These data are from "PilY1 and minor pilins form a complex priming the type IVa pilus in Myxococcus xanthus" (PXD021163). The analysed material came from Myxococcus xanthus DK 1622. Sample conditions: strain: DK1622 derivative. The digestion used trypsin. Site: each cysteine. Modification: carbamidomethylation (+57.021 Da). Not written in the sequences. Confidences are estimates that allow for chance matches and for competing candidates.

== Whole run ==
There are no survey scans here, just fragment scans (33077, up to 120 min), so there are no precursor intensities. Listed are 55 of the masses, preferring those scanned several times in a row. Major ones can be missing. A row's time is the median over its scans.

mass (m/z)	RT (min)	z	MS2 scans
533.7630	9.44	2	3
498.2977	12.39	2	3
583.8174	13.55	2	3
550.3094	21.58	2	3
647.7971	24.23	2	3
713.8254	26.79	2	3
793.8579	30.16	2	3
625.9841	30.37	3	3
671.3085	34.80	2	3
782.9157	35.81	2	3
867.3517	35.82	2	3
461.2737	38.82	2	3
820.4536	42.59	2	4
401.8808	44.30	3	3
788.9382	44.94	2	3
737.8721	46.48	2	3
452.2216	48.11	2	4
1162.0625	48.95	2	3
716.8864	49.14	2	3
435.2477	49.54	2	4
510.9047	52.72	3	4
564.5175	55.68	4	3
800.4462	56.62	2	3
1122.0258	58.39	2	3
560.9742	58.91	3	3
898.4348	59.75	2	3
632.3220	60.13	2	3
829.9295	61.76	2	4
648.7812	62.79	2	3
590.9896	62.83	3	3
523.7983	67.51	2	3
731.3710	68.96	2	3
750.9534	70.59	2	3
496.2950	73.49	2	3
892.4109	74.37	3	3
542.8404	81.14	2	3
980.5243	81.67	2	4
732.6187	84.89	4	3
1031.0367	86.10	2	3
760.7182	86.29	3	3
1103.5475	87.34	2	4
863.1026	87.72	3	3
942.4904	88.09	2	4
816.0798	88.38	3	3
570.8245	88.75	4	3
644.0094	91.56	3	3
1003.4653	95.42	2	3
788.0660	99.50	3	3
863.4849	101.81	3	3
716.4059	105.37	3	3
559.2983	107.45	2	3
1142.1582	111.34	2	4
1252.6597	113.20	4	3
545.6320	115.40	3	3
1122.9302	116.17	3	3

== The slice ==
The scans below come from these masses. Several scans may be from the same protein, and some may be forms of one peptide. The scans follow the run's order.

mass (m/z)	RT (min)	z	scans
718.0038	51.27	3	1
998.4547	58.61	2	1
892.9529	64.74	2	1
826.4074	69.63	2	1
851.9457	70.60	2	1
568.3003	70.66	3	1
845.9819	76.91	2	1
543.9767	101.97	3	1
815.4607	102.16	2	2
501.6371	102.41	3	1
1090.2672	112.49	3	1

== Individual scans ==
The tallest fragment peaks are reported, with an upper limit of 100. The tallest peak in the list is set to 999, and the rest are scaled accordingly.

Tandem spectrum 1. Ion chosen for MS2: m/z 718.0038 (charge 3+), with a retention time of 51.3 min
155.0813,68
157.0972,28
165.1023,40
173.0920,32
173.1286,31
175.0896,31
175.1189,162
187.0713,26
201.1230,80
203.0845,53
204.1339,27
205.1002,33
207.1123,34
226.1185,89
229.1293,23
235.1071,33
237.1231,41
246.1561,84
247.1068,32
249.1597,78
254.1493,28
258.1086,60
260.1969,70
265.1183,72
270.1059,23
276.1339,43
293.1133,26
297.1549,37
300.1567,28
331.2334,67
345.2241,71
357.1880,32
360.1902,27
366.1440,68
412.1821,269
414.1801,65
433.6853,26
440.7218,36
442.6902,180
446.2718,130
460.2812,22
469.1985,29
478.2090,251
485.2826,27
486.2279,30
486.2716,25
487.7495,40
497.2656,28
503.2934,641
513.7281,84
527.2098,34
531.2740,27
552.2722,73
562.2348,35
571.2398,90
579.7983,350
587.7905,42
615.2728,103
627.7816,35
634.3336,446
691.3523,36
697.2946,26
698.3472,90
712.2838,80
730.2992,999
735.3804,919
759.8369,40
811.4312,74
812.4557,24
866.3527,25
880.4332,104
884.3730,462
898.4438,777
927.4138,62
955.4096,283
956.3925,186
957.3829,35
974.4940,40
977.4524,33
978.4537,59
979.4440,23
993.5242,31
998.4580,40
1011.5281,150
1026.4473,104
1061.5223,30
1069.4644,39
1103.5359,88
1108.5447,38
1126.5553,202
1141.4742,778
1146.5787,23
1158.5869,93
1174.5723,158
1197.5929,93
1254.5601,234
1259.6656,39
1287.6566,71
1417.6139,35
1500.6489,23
Matches:
1. RAEEEDPGAADLYTMGTVAR (99%)
Peak identities:
  175.1189 y1
  246.1561 y2
  345.2241 y3
  446.2718 y4
  503.2934 y5
  634.3336 y6
  735.3804 y7
  898.4438 y8
  1011.5281 y9
  1126.5553 y10
  1197.5929 y11
  998.4580 y19 2+
  357.1880 b3
  486.2279 b4
  615.2728 b5
  730.2992 b6
  414.1801 b7 2+
  884.3730 b8
  442.6902 b8 2+
  955.4096 b9
  478.2090 b9 2+
  1026.4473 b10
  513.7281 b10 2+
  1141.4742 b11
  571.2398 b11 2+
  1254.5601 b12
  627.7816 b12 2+
  1417.6139 b13
  759.8369 b14 2+
  229.1293 y2-NH3
  485.2826 y5-H2O
  486.2716 y5-NH3
  880.4332 y8-H2O
  440.7218 y8-H2O 2+
  993.5242 y9-H2O
  497.2656 y9-H2O 2+
  1108.5447 y10-H2O
  469.1985 b4-NH3
  235.1071 b4-NH3 2+
  712.2838 b6-H2O
  433.6853 b8-H2O 2+
  562.2348 b11-H2O 2+
  1500.6489 b14-H2O
  927.4138 a9
  155.0813 int PG
  173.1286 int TV-CO
  187.0713 int AD
  201.1230 int TV
  226.1185 int PGA
  237.1231 int YT-CO
  247.1068 int YT-H2O
  258.1086 int AAD
  265.1183 int YT
  270.1059 int DPG
  297.1549 int PGAA
  300.1567 int ADL
  412.1821 int PGAAD

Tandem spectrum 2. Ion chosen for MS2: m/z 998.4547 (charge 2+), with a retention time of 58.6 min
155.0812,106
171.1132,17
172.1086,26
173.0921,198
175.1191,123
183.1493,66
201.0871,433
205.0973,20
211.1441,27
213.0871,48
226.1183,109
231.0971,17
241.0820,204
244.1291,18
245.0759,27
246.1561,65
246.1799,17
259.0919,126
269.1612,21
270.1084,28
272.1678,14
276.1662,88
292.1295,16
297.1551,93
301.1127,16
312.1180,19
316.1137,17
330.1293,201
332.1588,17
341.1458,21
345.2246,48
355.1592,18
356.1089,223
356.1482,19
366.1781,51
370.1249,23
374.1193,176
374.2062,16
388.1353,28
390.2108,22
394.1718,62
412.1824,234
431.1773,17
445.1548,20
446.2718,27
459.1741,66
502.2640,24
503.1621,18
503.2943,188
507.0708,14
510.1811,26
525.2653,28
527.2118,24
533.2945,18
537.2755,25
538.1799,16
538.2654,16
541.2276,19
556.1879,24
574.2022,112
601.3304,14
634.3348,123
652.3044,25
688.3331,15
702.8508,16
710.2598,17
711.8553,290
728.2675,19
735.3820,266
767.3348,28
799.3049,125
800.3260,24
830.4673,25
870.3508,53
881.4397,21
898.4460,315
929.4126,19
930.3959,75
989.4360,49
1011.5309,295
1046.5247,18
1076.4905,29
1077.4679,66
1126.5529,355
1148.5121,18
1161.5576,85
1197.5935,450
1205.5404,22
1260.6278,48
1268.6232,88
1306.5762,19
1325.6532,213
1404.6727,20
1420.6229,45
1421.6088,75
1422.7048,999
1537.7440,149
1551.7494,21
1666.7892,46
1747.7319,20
Relative to scan 1, the neutral mass is about 156.09 Da lighter. Recurring here: that scan's y4, y5, y6, y7, y8, y9, y10 and y11. Shifted by that mass: scan 1's b3 to 201.0871 (b2 here), b4 to 330.1293 (b3 here), b5 to 459.1741 (b4 here), b6 to 574.2022 (b5 here), b8 to 728.2675 (b7 here).
Matches:
1. AEEEDPGAADLYTMGTVAR (99%)
Peak identities:
  175.1191 y1
  246.1561 y2
  345.2246 y3
  446.2718 y4
  503.2943 y5
  634.3348 y6
  735.3820 y7
  898.4460 y8
  1011.5309 y9
  1126.5529 y10
  1197.5935 y11
  1268.6232 y12
  1325.6532 y13
  1422.7048 y14
  711.8553 y14 2+
  1537.7440 y15
  1666.7892 y16
  201.0871 b2
  330.1293 b3
  459.1741 b4
  574.2022 b5
  728.2675 b7
  799.3049 b8
  870.3508 b9
  702.8508 y14-H2O 2+
  312.1180 b3-H2O
  556.1879 b5-H2O
  710.2598 b7-H2O
  173.0921 a2
  431.1773 a4
  155.0812 int PG
  171.1132 int VA
  213.0871 int DP
  226.1183 int PGA
  231.0971 int EE-CO
  241.0820 int EE-H2O
  245.0759 int ED
  259.0919 int EE
  270.1084 int DPG
  297.1551 int PGAA
  341.1458 int DPGA
  356.1089 int EED-H2O
  370.1249 int EEE-H2O
  374.1193 int EED
  388.1353 int EEE
  412.1824 int PGAAD
  503.1621 int EEED
  525.2653 int PGAADL

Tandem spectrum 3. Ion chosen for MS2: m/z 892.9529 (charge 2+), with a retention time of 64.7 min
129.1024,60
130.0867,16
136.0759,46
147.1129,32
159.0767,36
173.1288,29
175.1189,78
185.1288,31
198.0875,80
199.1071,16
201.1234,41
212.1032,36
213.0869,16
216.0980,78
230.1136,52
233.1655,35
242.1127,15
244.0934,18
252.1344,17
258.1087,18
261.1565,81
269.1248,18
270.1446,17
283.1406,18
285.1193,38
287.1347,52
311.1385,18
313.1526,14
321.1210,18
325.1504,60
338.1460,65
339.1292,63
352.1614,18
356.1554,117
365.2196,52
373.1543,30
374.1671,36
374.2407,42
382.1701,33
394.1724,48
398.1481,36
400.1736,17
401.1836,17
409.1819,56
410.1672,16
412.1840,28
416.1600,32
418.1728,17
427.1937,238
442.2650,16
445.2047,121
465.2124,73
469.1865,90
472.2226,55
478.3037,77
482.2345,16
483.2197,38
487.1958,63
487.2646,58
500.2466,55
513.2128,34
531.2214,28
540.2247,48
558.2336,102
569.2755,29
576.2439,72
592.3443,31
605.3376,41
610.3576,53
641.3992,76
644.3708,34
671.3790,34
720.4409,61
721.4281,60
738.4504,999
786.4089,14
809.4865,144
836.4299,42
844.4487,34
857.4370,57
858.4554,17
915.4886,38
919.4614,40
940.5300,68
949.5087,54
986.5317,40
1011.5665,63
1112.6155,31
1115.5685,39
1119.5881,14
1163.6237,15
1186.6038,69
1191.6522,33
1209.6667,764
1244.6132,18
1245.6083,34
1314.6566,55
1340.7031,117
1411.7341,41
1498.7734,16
Matches:
1. GSAASAMPTAMAPPGLINK (99%)
Peak identities:
  147.1129 y1
  261.1565 y2
  374.2407 y3
  641.3992 y6
  738.4504 y7
  809.4865 y8
  940.5300 y9
  1011.5665 y10
  1112.6155 y11
  1209.6667 y12
  605.3376 y12 2+
  1340.7031 y13
  1411.7341 y14
  1498.7734 y15
  216.0980 b3
  287.1347 b4
  374.1671 b5
  445.2047 b6
  576.2439 b7
  129.1024 y1-H2O
  130.0867 y1-NH3
  721.4281 y7-NH3
  1191.6522 y12-H2O
  198.0875 b3-H2O
  269.1248 b4-H2O
  356.1554 b5-H2O
  427.1937 b6-H2O
  558.2336 b7-H2O
  159.0767 int SA
  199.1071 int PT
  212.1032 int SAA-H2O
  230.1136 int SAA
  252.1344 int PPG
  270.1446 int PTA
  365.2196 int PPGL
  401.1836 int AMPT
  472.2226 int PTAMA
  478.3037 int PPGLI
  569.2755 int PTAMAP
  592.3443 int PPGLIN

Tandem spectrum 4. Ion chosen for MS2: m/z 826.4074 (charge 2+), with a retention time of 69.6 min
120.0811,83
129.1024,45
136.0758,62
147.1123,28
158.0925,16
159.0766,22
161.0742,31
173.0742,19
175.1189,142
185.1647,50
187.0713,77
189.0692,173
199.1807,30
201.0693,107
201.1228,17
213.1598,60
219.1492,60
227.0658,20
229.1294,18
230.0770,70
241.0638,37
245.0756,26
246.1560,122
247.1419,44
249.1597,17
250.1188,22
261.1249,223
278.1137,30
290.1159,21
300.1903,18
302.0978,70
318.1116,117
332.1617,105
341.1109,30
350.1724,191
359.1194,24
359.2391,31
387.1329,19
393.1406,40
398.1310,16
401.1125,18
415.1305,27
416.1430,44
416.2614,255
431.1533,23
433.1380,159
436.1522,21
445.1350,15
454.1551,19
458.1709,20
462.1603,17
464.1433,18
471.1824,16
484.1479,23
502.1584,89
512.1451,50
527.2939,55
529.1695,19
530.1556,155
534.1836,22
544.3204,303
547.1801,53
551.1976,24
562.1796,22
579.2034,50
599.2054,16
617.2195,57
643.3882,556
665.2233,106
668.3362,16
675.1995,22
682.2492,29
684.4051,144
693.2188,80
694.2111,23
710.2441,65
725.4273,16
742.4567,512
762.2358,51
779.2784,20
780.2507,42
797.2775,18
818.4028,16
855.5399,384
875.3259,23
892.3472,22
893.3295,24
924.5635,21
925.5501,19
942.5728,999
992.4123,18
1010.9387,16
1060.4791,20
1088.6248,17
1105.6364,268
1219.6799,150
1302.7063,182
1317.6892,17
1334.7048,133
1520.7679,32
Matches:
1. MGEDNYSLVVQGLAR (99%)
Peak identities:
  175.1189 y1
  246.1560 y2
  359.2391 y3
  416.2614 y4
  544.3204 y5
  643.3882 y6
  742.4567 y7
  855.5399 y8
  942.5728 y9
  1105.6364 y10
  1219.6799 y11
  1334.7048 y12
  1520.7679 y14
  189.0692 b2
  318.1116 b3
  433.1380 b4
  547.1801 b5
  710.2441 b6
  797.2775 b7
  158.0925 y1-NH3
  229.1294 y2-NH3
  527.2939 y5-NH3
  725.4273 y7-NH3
  924.5635 y9-H2O
  925.5501 y9-NH3
  1317.6892 y12-NH3
  415.1305 b4-H2O
  529.1695 b5-H2O
  530.1556 b5-NH3
  693.2188 b6-NH3
  780.2507 b7-NH3
  892.3472 b8-H2O
  893.3295 b8-NH3
  161.0742 a2
  290.1159 a3
  682.2492 a6
  159.0766 int GE-CO
  185.1647 int LV-CO
  187.0713 int GE
  201.1228 int SL
  213.1598 int LV
  227.0658 int ED-H2O
  230.0770 int DN
  245.0756 int ED
  250.1188 int NY-CO
  278.1137 int NY
  300.1903 int SLV
  302.0978 int GED
  341.1109 int EDN-H2O
  359.1194 int EDN
  393.1406 int DNY
  416.1430 int GEDN
  136.0758 imm. Y

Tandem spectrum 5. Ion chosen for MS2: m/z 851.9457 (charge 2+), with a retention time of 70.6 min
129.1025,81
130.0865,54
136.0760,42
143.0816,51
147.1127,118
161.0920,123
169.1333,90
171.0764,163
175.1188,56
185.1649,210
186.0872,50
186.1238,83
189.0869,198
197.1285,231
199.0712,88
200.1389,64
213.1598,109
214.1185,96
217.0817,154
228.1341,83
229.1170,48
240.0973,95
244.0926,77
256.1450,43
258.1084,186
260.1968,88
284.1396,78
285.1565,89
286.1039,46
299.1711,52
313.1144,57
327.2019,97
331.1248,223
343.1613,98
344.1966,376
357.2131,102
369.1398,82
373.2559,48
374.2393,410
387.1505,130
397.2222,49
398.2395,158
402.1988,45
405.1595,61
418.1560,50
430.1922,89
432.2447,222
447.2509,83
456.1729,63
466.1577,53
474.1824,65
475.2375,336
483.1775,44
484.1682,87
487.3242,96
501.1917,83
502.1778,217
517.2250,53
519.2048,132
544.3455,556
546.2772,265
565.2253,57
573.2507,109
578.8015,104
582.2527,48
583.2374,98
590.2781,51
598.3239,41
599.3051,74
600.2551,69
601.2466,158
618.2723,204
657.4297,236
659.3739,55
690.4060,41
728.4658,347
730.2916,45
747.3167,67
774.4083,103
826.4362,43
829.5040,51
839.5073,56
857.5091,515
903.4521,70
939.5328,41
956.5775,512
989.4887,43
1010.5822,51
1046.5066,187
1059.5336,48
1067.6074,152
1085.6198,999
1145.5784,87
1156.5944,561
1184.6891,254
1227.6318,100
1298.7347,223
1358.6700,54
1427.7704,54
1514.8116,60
Matches:
1. TSSENVEVEALGINLK (99%)
Peak identities:
  147.1127 y1
  260.1968 y2
  374.2393 y3
  487.3242 y4
  544.3455 y5
  657.4297 y6
  728.4658 y7
  857.5091 y8
  956.5775 y9
  1085.6198 y10
  1184.6891 y11
  1298.7347 y12
  1427.7704 y13
  1514.8116 y14
  189.0869 b2
  405.1595 b4
  519.2048 b5
  618.2723 b6
  747.3167 b7
  129.1025 y1-H2O
  130.0865 y1-NH3
  357.2131 y3-NH3
  1067.6074 y10-H2O
  171.0764 b2-H2O
  258.1084 b3-H2O
  387.1505 b4-H2O
  501.1917 b5-H2O
  502.1778 b5-NH3
  601.2466 b6-NH3
  730.2916 b7-NH3
  161.0920 a2
  590.2781 a6
  186.1238 int NV-CO
  199.0712 int SE-H2O
  200.1389 int IN-CO
  214.1185 int NV
  217.0817 int SE
  228.1341 int IN
  229.1170 int VE
  244.0926 int EN
  285.1565 int GIN
  313.1144 int SEN-H2O
  331.1248 int SEN
  343.1613 int ENV
  418.1560 int SSEN
  430.1922 int SENV
Likely interfering peptide: VLNAIAKHYPWLVGGSADLNPSTK/3 at m/z 851.13, with b2 213.1598, b3 327.2019, b4 398.2395, y4 432.2447, y6 659.3739, y10 989.4887, b9 1010.5822, y11 1046.5066, y12 1145.5784

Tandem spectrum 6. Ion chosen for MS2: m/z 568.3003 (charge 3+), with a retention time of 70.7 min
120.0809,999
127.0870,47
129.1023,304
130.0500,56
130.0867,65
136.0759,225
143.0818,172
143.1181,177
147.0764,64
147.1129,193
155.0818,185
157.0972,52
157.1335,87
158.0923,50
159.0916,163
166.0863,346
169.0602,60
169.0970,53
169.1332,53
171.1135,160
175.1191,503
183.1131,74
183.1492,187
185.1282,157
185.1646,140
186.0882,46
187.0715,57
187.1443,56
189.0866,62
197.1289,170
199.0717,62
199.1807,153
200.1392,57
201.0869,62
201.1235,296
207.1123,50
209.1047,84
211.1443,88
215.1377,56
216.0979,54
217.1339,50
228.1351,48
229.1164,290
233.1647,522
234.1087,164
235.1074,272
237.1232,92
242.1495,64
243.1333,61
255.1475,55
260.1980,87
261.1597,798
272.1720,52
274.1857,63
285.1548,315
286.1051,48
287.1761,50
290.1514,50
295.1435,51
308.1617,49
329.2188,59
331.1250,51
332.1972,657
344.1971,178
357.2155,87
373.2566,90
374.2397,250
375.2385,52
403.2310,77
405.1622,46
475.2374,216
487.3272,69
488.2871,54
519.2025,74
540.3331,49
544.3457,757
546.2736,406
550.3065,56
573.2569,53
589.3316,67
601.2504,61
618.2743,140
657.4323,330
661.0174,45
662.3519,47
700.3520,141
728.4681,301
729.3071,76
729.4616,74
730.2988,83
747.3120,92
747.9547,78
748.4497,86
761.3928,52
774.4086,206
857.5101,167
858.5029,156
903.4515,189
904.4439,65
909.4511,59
The same neutral mass as scan 5, in a different charge state and at about the same time. Recurring here: that scan's y1, y2, y3, y4, y5, y6, y7 and y8.
Matches:
1. TSSENVEVEALGINLK (99%)
Peak identities:
  147.1129 y1
  260.1980 y2
  374.2397 y3
  487.3272 y4
  544.3457 y5
  657.4323 y6
  329.2188 y6 2+
  728.4681 y7
  857.5101 y8
  189.0866 b2
  405.1622 b4
  519.2025 b5
  618.2743 b6
  747.3120 b7
  129.1023 y1-H2O
  130.0867 y1-NH3
  357.2155 y3-NH3
  601.2504 b6-NH3
  729.3071 b7-H2O
  242.1495 int ALG
  285.1548 int GIN
  331.1250 int SEN

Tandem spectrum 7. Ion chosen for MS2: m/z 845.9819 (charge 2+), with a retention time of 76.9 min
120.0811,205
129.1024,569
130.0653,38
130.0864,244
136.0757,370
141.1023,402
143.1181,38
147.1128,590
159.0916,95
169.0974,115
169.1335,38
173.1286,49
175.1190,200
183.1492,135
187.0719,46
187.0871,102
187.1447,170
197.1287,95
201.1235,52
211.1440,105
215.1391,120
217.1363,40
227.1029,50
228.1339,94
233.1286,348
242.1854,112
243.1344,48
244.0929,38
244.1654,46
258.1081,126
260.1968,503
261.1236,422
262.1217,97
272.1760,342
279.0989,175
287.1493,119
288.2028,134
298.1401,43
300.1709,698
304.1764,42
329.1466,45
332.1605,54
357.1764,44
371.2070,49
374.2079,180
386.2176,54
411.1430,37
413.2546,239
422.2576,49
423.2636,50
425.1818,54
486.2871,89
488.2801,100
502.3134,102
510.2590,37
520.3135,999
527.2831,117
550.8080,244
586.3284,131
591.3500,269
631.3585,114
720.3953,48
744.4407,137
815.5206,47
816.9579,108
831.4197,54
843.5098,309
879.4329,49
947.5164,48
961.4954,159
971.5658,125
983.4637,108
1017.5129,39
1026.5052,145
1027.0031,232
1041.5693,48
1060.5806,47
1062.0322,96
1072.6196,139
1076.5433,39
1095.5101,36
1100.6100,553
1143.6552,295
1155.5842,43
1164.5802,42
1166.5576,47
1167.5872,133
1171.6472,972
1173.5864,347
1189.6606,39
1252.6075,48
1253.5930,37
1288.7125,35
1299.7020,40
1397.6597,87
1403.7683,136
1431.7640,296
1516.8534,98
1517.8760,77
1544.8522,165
Matches:
1. FRVVELVQEAPYLK (99%)
Peak identities:
  147.1128 y1
  260.1968 y2
  423.2636 y3
  520.3135 y4
  591.3500 y5
  720.3953 y6
  947.5164 y8
  1288.7125 y11
  304.1764 b2
  502.3134 b4
  631.3585 b5
  744.4407 b6
  843.5098 b7
  422.2576 b7 2+
  971.5658 b8
  486.2871 b8 2+
  1100.6100 b9
  550.8080 b9 2+
  1171.6472 b10
  586.3284 b10 2+
  1431.7640 b12
  1544.8522 b13
  129.1024 y1-H2O
  130.0864 y1-NH3
  242.1854 y2-H2O
  831.4197 y7-NH3
  287.1493 b2-NH3
  386.2176 b3-NH3
  413.2546 b7-H2O 2+
  1072.6196 a9
  1143.6552 a10
  1403.7683 a12
  1516.8534 a13
  141.1023 int AP-CO
  169.0974 int AP
  215.1391 int EL-CO
  228.1339 int VQ
  233.1286 int PY-CO
  243.1344 int EL
  258.1081 int QE
  261.1236 int PY
  298.1401 int EAP
  329.1466 int QEA
  332.1605 int APY
  357.1764 int VQE
  374.2079 int PYL
  120.0811 imm. F
  136.0757 imm. Y

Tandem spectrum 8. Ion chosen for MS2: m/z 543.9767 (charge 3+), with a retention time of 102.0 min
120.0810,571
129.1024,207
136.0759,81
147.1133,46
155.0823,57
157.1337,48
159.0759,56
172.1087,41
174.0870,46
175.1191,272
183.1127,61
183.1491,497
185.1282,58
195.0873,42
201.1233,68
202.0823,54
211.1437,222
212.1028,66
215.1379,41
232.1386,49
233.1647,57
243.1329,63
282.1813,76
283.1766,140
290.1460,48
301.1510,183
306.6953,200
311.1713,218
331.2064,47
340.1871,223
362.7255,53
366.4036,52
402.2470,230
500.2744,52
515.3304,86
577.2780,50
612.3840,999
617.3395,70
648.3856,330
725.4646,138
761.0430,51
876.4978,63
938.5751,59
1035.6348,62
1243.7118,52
Matches:
1. NSVFFPGGVLPLAVGR (99%)
Peak identities:
  175.1191 y1
  232.1386 y2
  331.2064 y3
  402.2470 y4
  515.3304 y5
  612.3840 y6
  306.6953 y6 2+
  725.4646 y7
  938.5751 y10
  1035.6348 y11
  202.0823 b2
  301.1510 b3
  577.2780 b5-H2O
  174.0870 a2
  155.0823 int PG
  157.1337 int LA-CO
  183.1491 int LP-CO
  185.1282 int LA
  211.1437 int LP
  212.1028 int PGG
  282.1813 int PLA
  311.1713 int PGGV
  120.0810 imm. F

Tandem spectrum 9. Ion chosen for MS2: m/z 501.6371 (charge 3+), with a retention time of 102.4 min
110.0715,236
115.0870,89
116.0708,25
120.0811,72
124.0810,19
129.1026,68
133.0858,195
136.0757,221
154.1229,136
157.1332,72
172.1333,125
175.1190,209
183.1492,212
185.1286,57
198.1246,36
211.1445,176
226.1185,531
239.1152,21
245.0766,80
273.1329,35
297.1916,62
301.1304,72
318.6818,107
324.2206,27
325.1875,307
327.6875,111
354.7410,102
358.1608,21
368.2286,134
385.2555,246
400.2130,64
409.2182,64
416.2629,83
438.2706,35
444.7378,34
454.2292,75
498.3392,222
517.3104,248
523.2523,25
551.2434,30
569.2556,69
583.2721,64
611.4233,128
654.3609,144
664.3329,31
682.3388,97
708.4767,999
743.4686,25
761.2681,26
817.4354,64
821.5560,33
Matches:
1. EDIPQVLPILPLR (99%)
Peak identities:
  175.1190 y1
  385.2555 y3
  498.3392 y4
  611.4233 y5
  708.4767 y6
  354.7410 y6 2+
  821.5560 y7
  245.0766 b2
  358.1608 b3
  583.2721 b5
  682.3388 b6
  368.2286 y3-NH3
  664.3329 b6-H2O
  325.1875 int PQV
  438.2706 int IPQV
  454.2292 int DIPQ

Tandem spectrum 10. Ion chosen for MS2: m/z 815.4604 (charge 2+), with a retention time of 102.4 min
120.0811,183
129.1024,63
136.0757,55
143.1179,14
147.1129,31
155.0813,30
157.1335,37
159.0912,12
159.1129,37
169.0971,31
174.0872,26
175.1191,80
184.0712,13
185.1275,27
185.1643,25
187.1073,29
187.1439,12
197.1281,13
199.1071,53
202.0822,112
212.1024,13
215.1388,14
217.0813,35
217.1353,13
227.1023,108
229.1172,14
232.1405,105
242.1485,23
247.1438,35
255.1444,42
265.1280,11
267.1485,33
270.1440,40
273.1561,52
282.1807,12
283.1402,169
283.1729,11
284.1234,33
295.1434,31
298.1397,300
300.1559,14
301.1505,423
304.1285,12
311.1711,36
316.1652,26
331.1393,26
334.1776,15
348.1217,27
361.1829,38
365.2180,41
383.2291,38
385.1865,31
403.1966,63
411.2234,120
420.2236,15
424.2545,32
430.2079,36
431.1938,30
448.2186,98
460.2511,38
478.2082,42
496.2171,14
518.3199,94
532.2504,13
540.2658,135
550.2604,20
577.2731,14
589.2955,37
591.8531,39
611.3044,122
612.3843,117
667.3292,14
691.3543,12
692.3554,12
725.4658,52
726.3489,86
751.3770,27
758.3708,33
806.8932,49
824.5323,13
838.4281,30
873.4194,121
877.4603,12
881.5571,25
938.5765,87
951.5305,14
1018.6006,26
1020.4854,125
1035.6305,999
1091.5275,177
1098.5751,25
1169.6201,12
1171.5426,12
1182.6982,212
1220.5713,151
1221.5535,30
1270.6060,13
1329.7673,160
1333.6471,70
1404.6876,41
The same neutral mass as scan 8, in a different charge state and at about the same time. Shared peaks include scan 8's b2, b3, y1, y2, y6, y7, y10 and y11.
Matches:
1. NSVFFPGGVLPLAVGR (99%)
Peak identities:
  175.1191 y1
  232.1405 y2
  612.3843 y6
  725.4658 y7
  824.5323 y8
  881.5571 y9
  938.5765 y10
  1035.6305 y11
  518.3199 y11 2+
  1182.6982 y12
  591.8531 y12 2+
  1329.7673 y13
  202.0822 b2
  301.1505 b3
  448.2186 b4
  1018.6006 y11-NH3
  184.0712 b2-H2O
  283.1402 b3-H2O
  284.1234 b3-NH3
  430.2079 b4-H2O
  431.1938 b4-NH3
  577.2731 b5-H2O
  174.0872 a2
  273.1561 a3
  420.2236 a4
  155.0813 int PG
  157.1335 int LA-CO
  159.1129 int SV-CO
  169.0971 int SV-H2O
  185.1275 int LA
  187.1073 int SV
  212.1024 int PGG
  247.1438 int VF
  267.1485 int FF-CO
  282.1807 int PLA
  295.1434 int FF
  311.1711 int PGGV
  316.1652 int SVF-H2O
  334.1776 int SVF
  424.2545 int PGGVL
  120.0811 imm. F

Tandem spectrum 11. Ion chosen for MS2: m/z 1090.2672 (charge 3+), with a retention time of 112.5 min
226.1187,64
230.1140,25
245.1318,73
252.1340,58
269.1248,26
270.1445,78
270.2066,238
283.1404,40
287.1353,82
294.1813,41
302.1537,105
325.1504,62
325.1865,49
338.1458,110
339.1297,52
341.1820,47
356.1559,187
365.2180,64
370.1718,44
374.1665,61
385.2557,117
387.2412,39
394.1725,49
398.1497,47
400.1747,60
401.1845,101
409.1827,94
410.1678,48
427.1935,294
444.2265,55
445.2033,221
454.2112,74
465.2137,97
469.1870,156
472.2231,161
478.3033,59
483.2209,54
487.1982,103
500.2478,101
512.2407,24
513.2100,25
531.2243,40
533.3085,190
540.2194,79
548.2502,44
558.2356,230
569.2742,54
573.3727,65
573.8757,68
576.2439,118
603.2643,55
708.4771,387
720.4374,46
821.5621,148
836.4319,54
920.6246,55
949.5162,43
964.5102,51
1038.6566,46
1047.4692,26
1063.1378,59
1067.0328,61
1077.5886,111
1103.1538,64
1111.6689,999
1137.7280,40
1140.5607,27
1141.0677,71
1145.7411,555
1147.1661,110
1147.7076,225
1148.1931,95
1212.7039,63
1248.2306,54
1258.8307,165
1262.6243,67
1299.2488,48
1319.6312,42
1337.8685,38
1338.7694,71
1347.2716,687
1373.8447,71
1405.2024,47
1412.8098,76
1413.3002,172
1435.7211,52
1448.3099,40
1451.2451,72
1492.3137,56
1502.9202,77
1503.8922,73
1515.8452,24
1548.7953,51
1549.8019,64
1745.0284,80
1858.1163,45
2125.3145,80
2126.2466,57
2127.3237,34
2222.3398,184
Compared with scan 3, this peptide measures about 1483.89 Da heavier. Shared peaks include that scan's b4, b5, b6 and b7. Shifted by that mass, divided by the ion's charge: that scan's y2 to 1745.0284 (y15 here), y3 to 1858.1163 (y16 here), y7 to 2222.3398 (y20 here), y12 2+ to 1347.2716 (y25 2+ here).
Matches:
1. GSAASAMPTAMAPPGLINKEDIPQVLPILPLR (99%)
Peak identities:
  385.2557 y3
  708.4771 y6
  821.5621 y7
  920.6246 y8
  1145.7411 y10
  573.3727 y10 2+
  1258.8307 y11
  1373.8447 y12
  1745.0284 y15
  1858.1163 y16
  1063.1378 y19 2+
  2222.3398 y20
  1111.6689 y20 2+
  1212.7039 y22 2+
  1248.2306 y23 2+
  1347.2716 y25 2+
  1412.8098 y26 2+
  1448.3099 y27 2+
  287.1353 b4
  374.1665 b5
  445.2033 b6
  576.2439 b7
  1047.4692 b12
  1103.1538 y20-NH3 2+
  1338.7694 y25-NH3 2+
  269.1248 b4-H2O
  356.1559 b5-H2O
  427.1935 b6-H2O
  558.2356 b7-H2O
  548.2502 a7
  226.1187 int PQ
  230.1140 int SAA
  252.1340 int PPG
  270.1445 int PTA
  325.1865 int PQV
  365.2180 int PPGL
  401.1845 int AMPT
  472.2231 int PTAMA
  478.3033 int PPGLI
  569.2742 int PTAMAP
  573.8757 y10 2+ 13C
  1413.3002 y26 2+ 13C

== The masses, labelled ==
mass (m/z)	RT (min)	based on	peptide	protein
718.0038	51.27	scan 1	RAEEEDPGAADLYTMGTVAR	lon2
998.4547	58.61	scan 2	AEEEDPGAADLYTMGTVAR	lon2
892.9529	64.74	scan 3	GSAASAMPTAMAPPGLINK	lon2
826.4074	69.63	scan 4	MGEDNYSLVVQGLAR	lon2
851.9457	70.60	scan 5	TSSENVEVEALGINLK	lon2
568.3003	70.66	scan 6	TSSENVEVEALGINLK	lon2
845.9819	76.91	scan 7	FRVVELVQEAPYLK	lon2
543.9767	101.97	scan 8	NSVFFPGGVLPLAVGR	lon2
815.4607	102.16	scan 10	NSVFFPGGVLPLAVGR	lon2
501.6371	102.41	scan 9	EDIPQVLPILPLR	lon2
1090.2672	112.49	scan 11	GSAASAMPTAMAPPGLINKEDIPQVLPILPLR	lon2

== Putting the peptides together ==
- Scans 1, 2, 3, 4, 5, 6, 7, 8, 9, 10 and 11: 9 peptides of Lon protease 2 (lon2, P36774). These scans cover residues 8-55, 79-98, 105-133 and 143-158 of its 827 residues.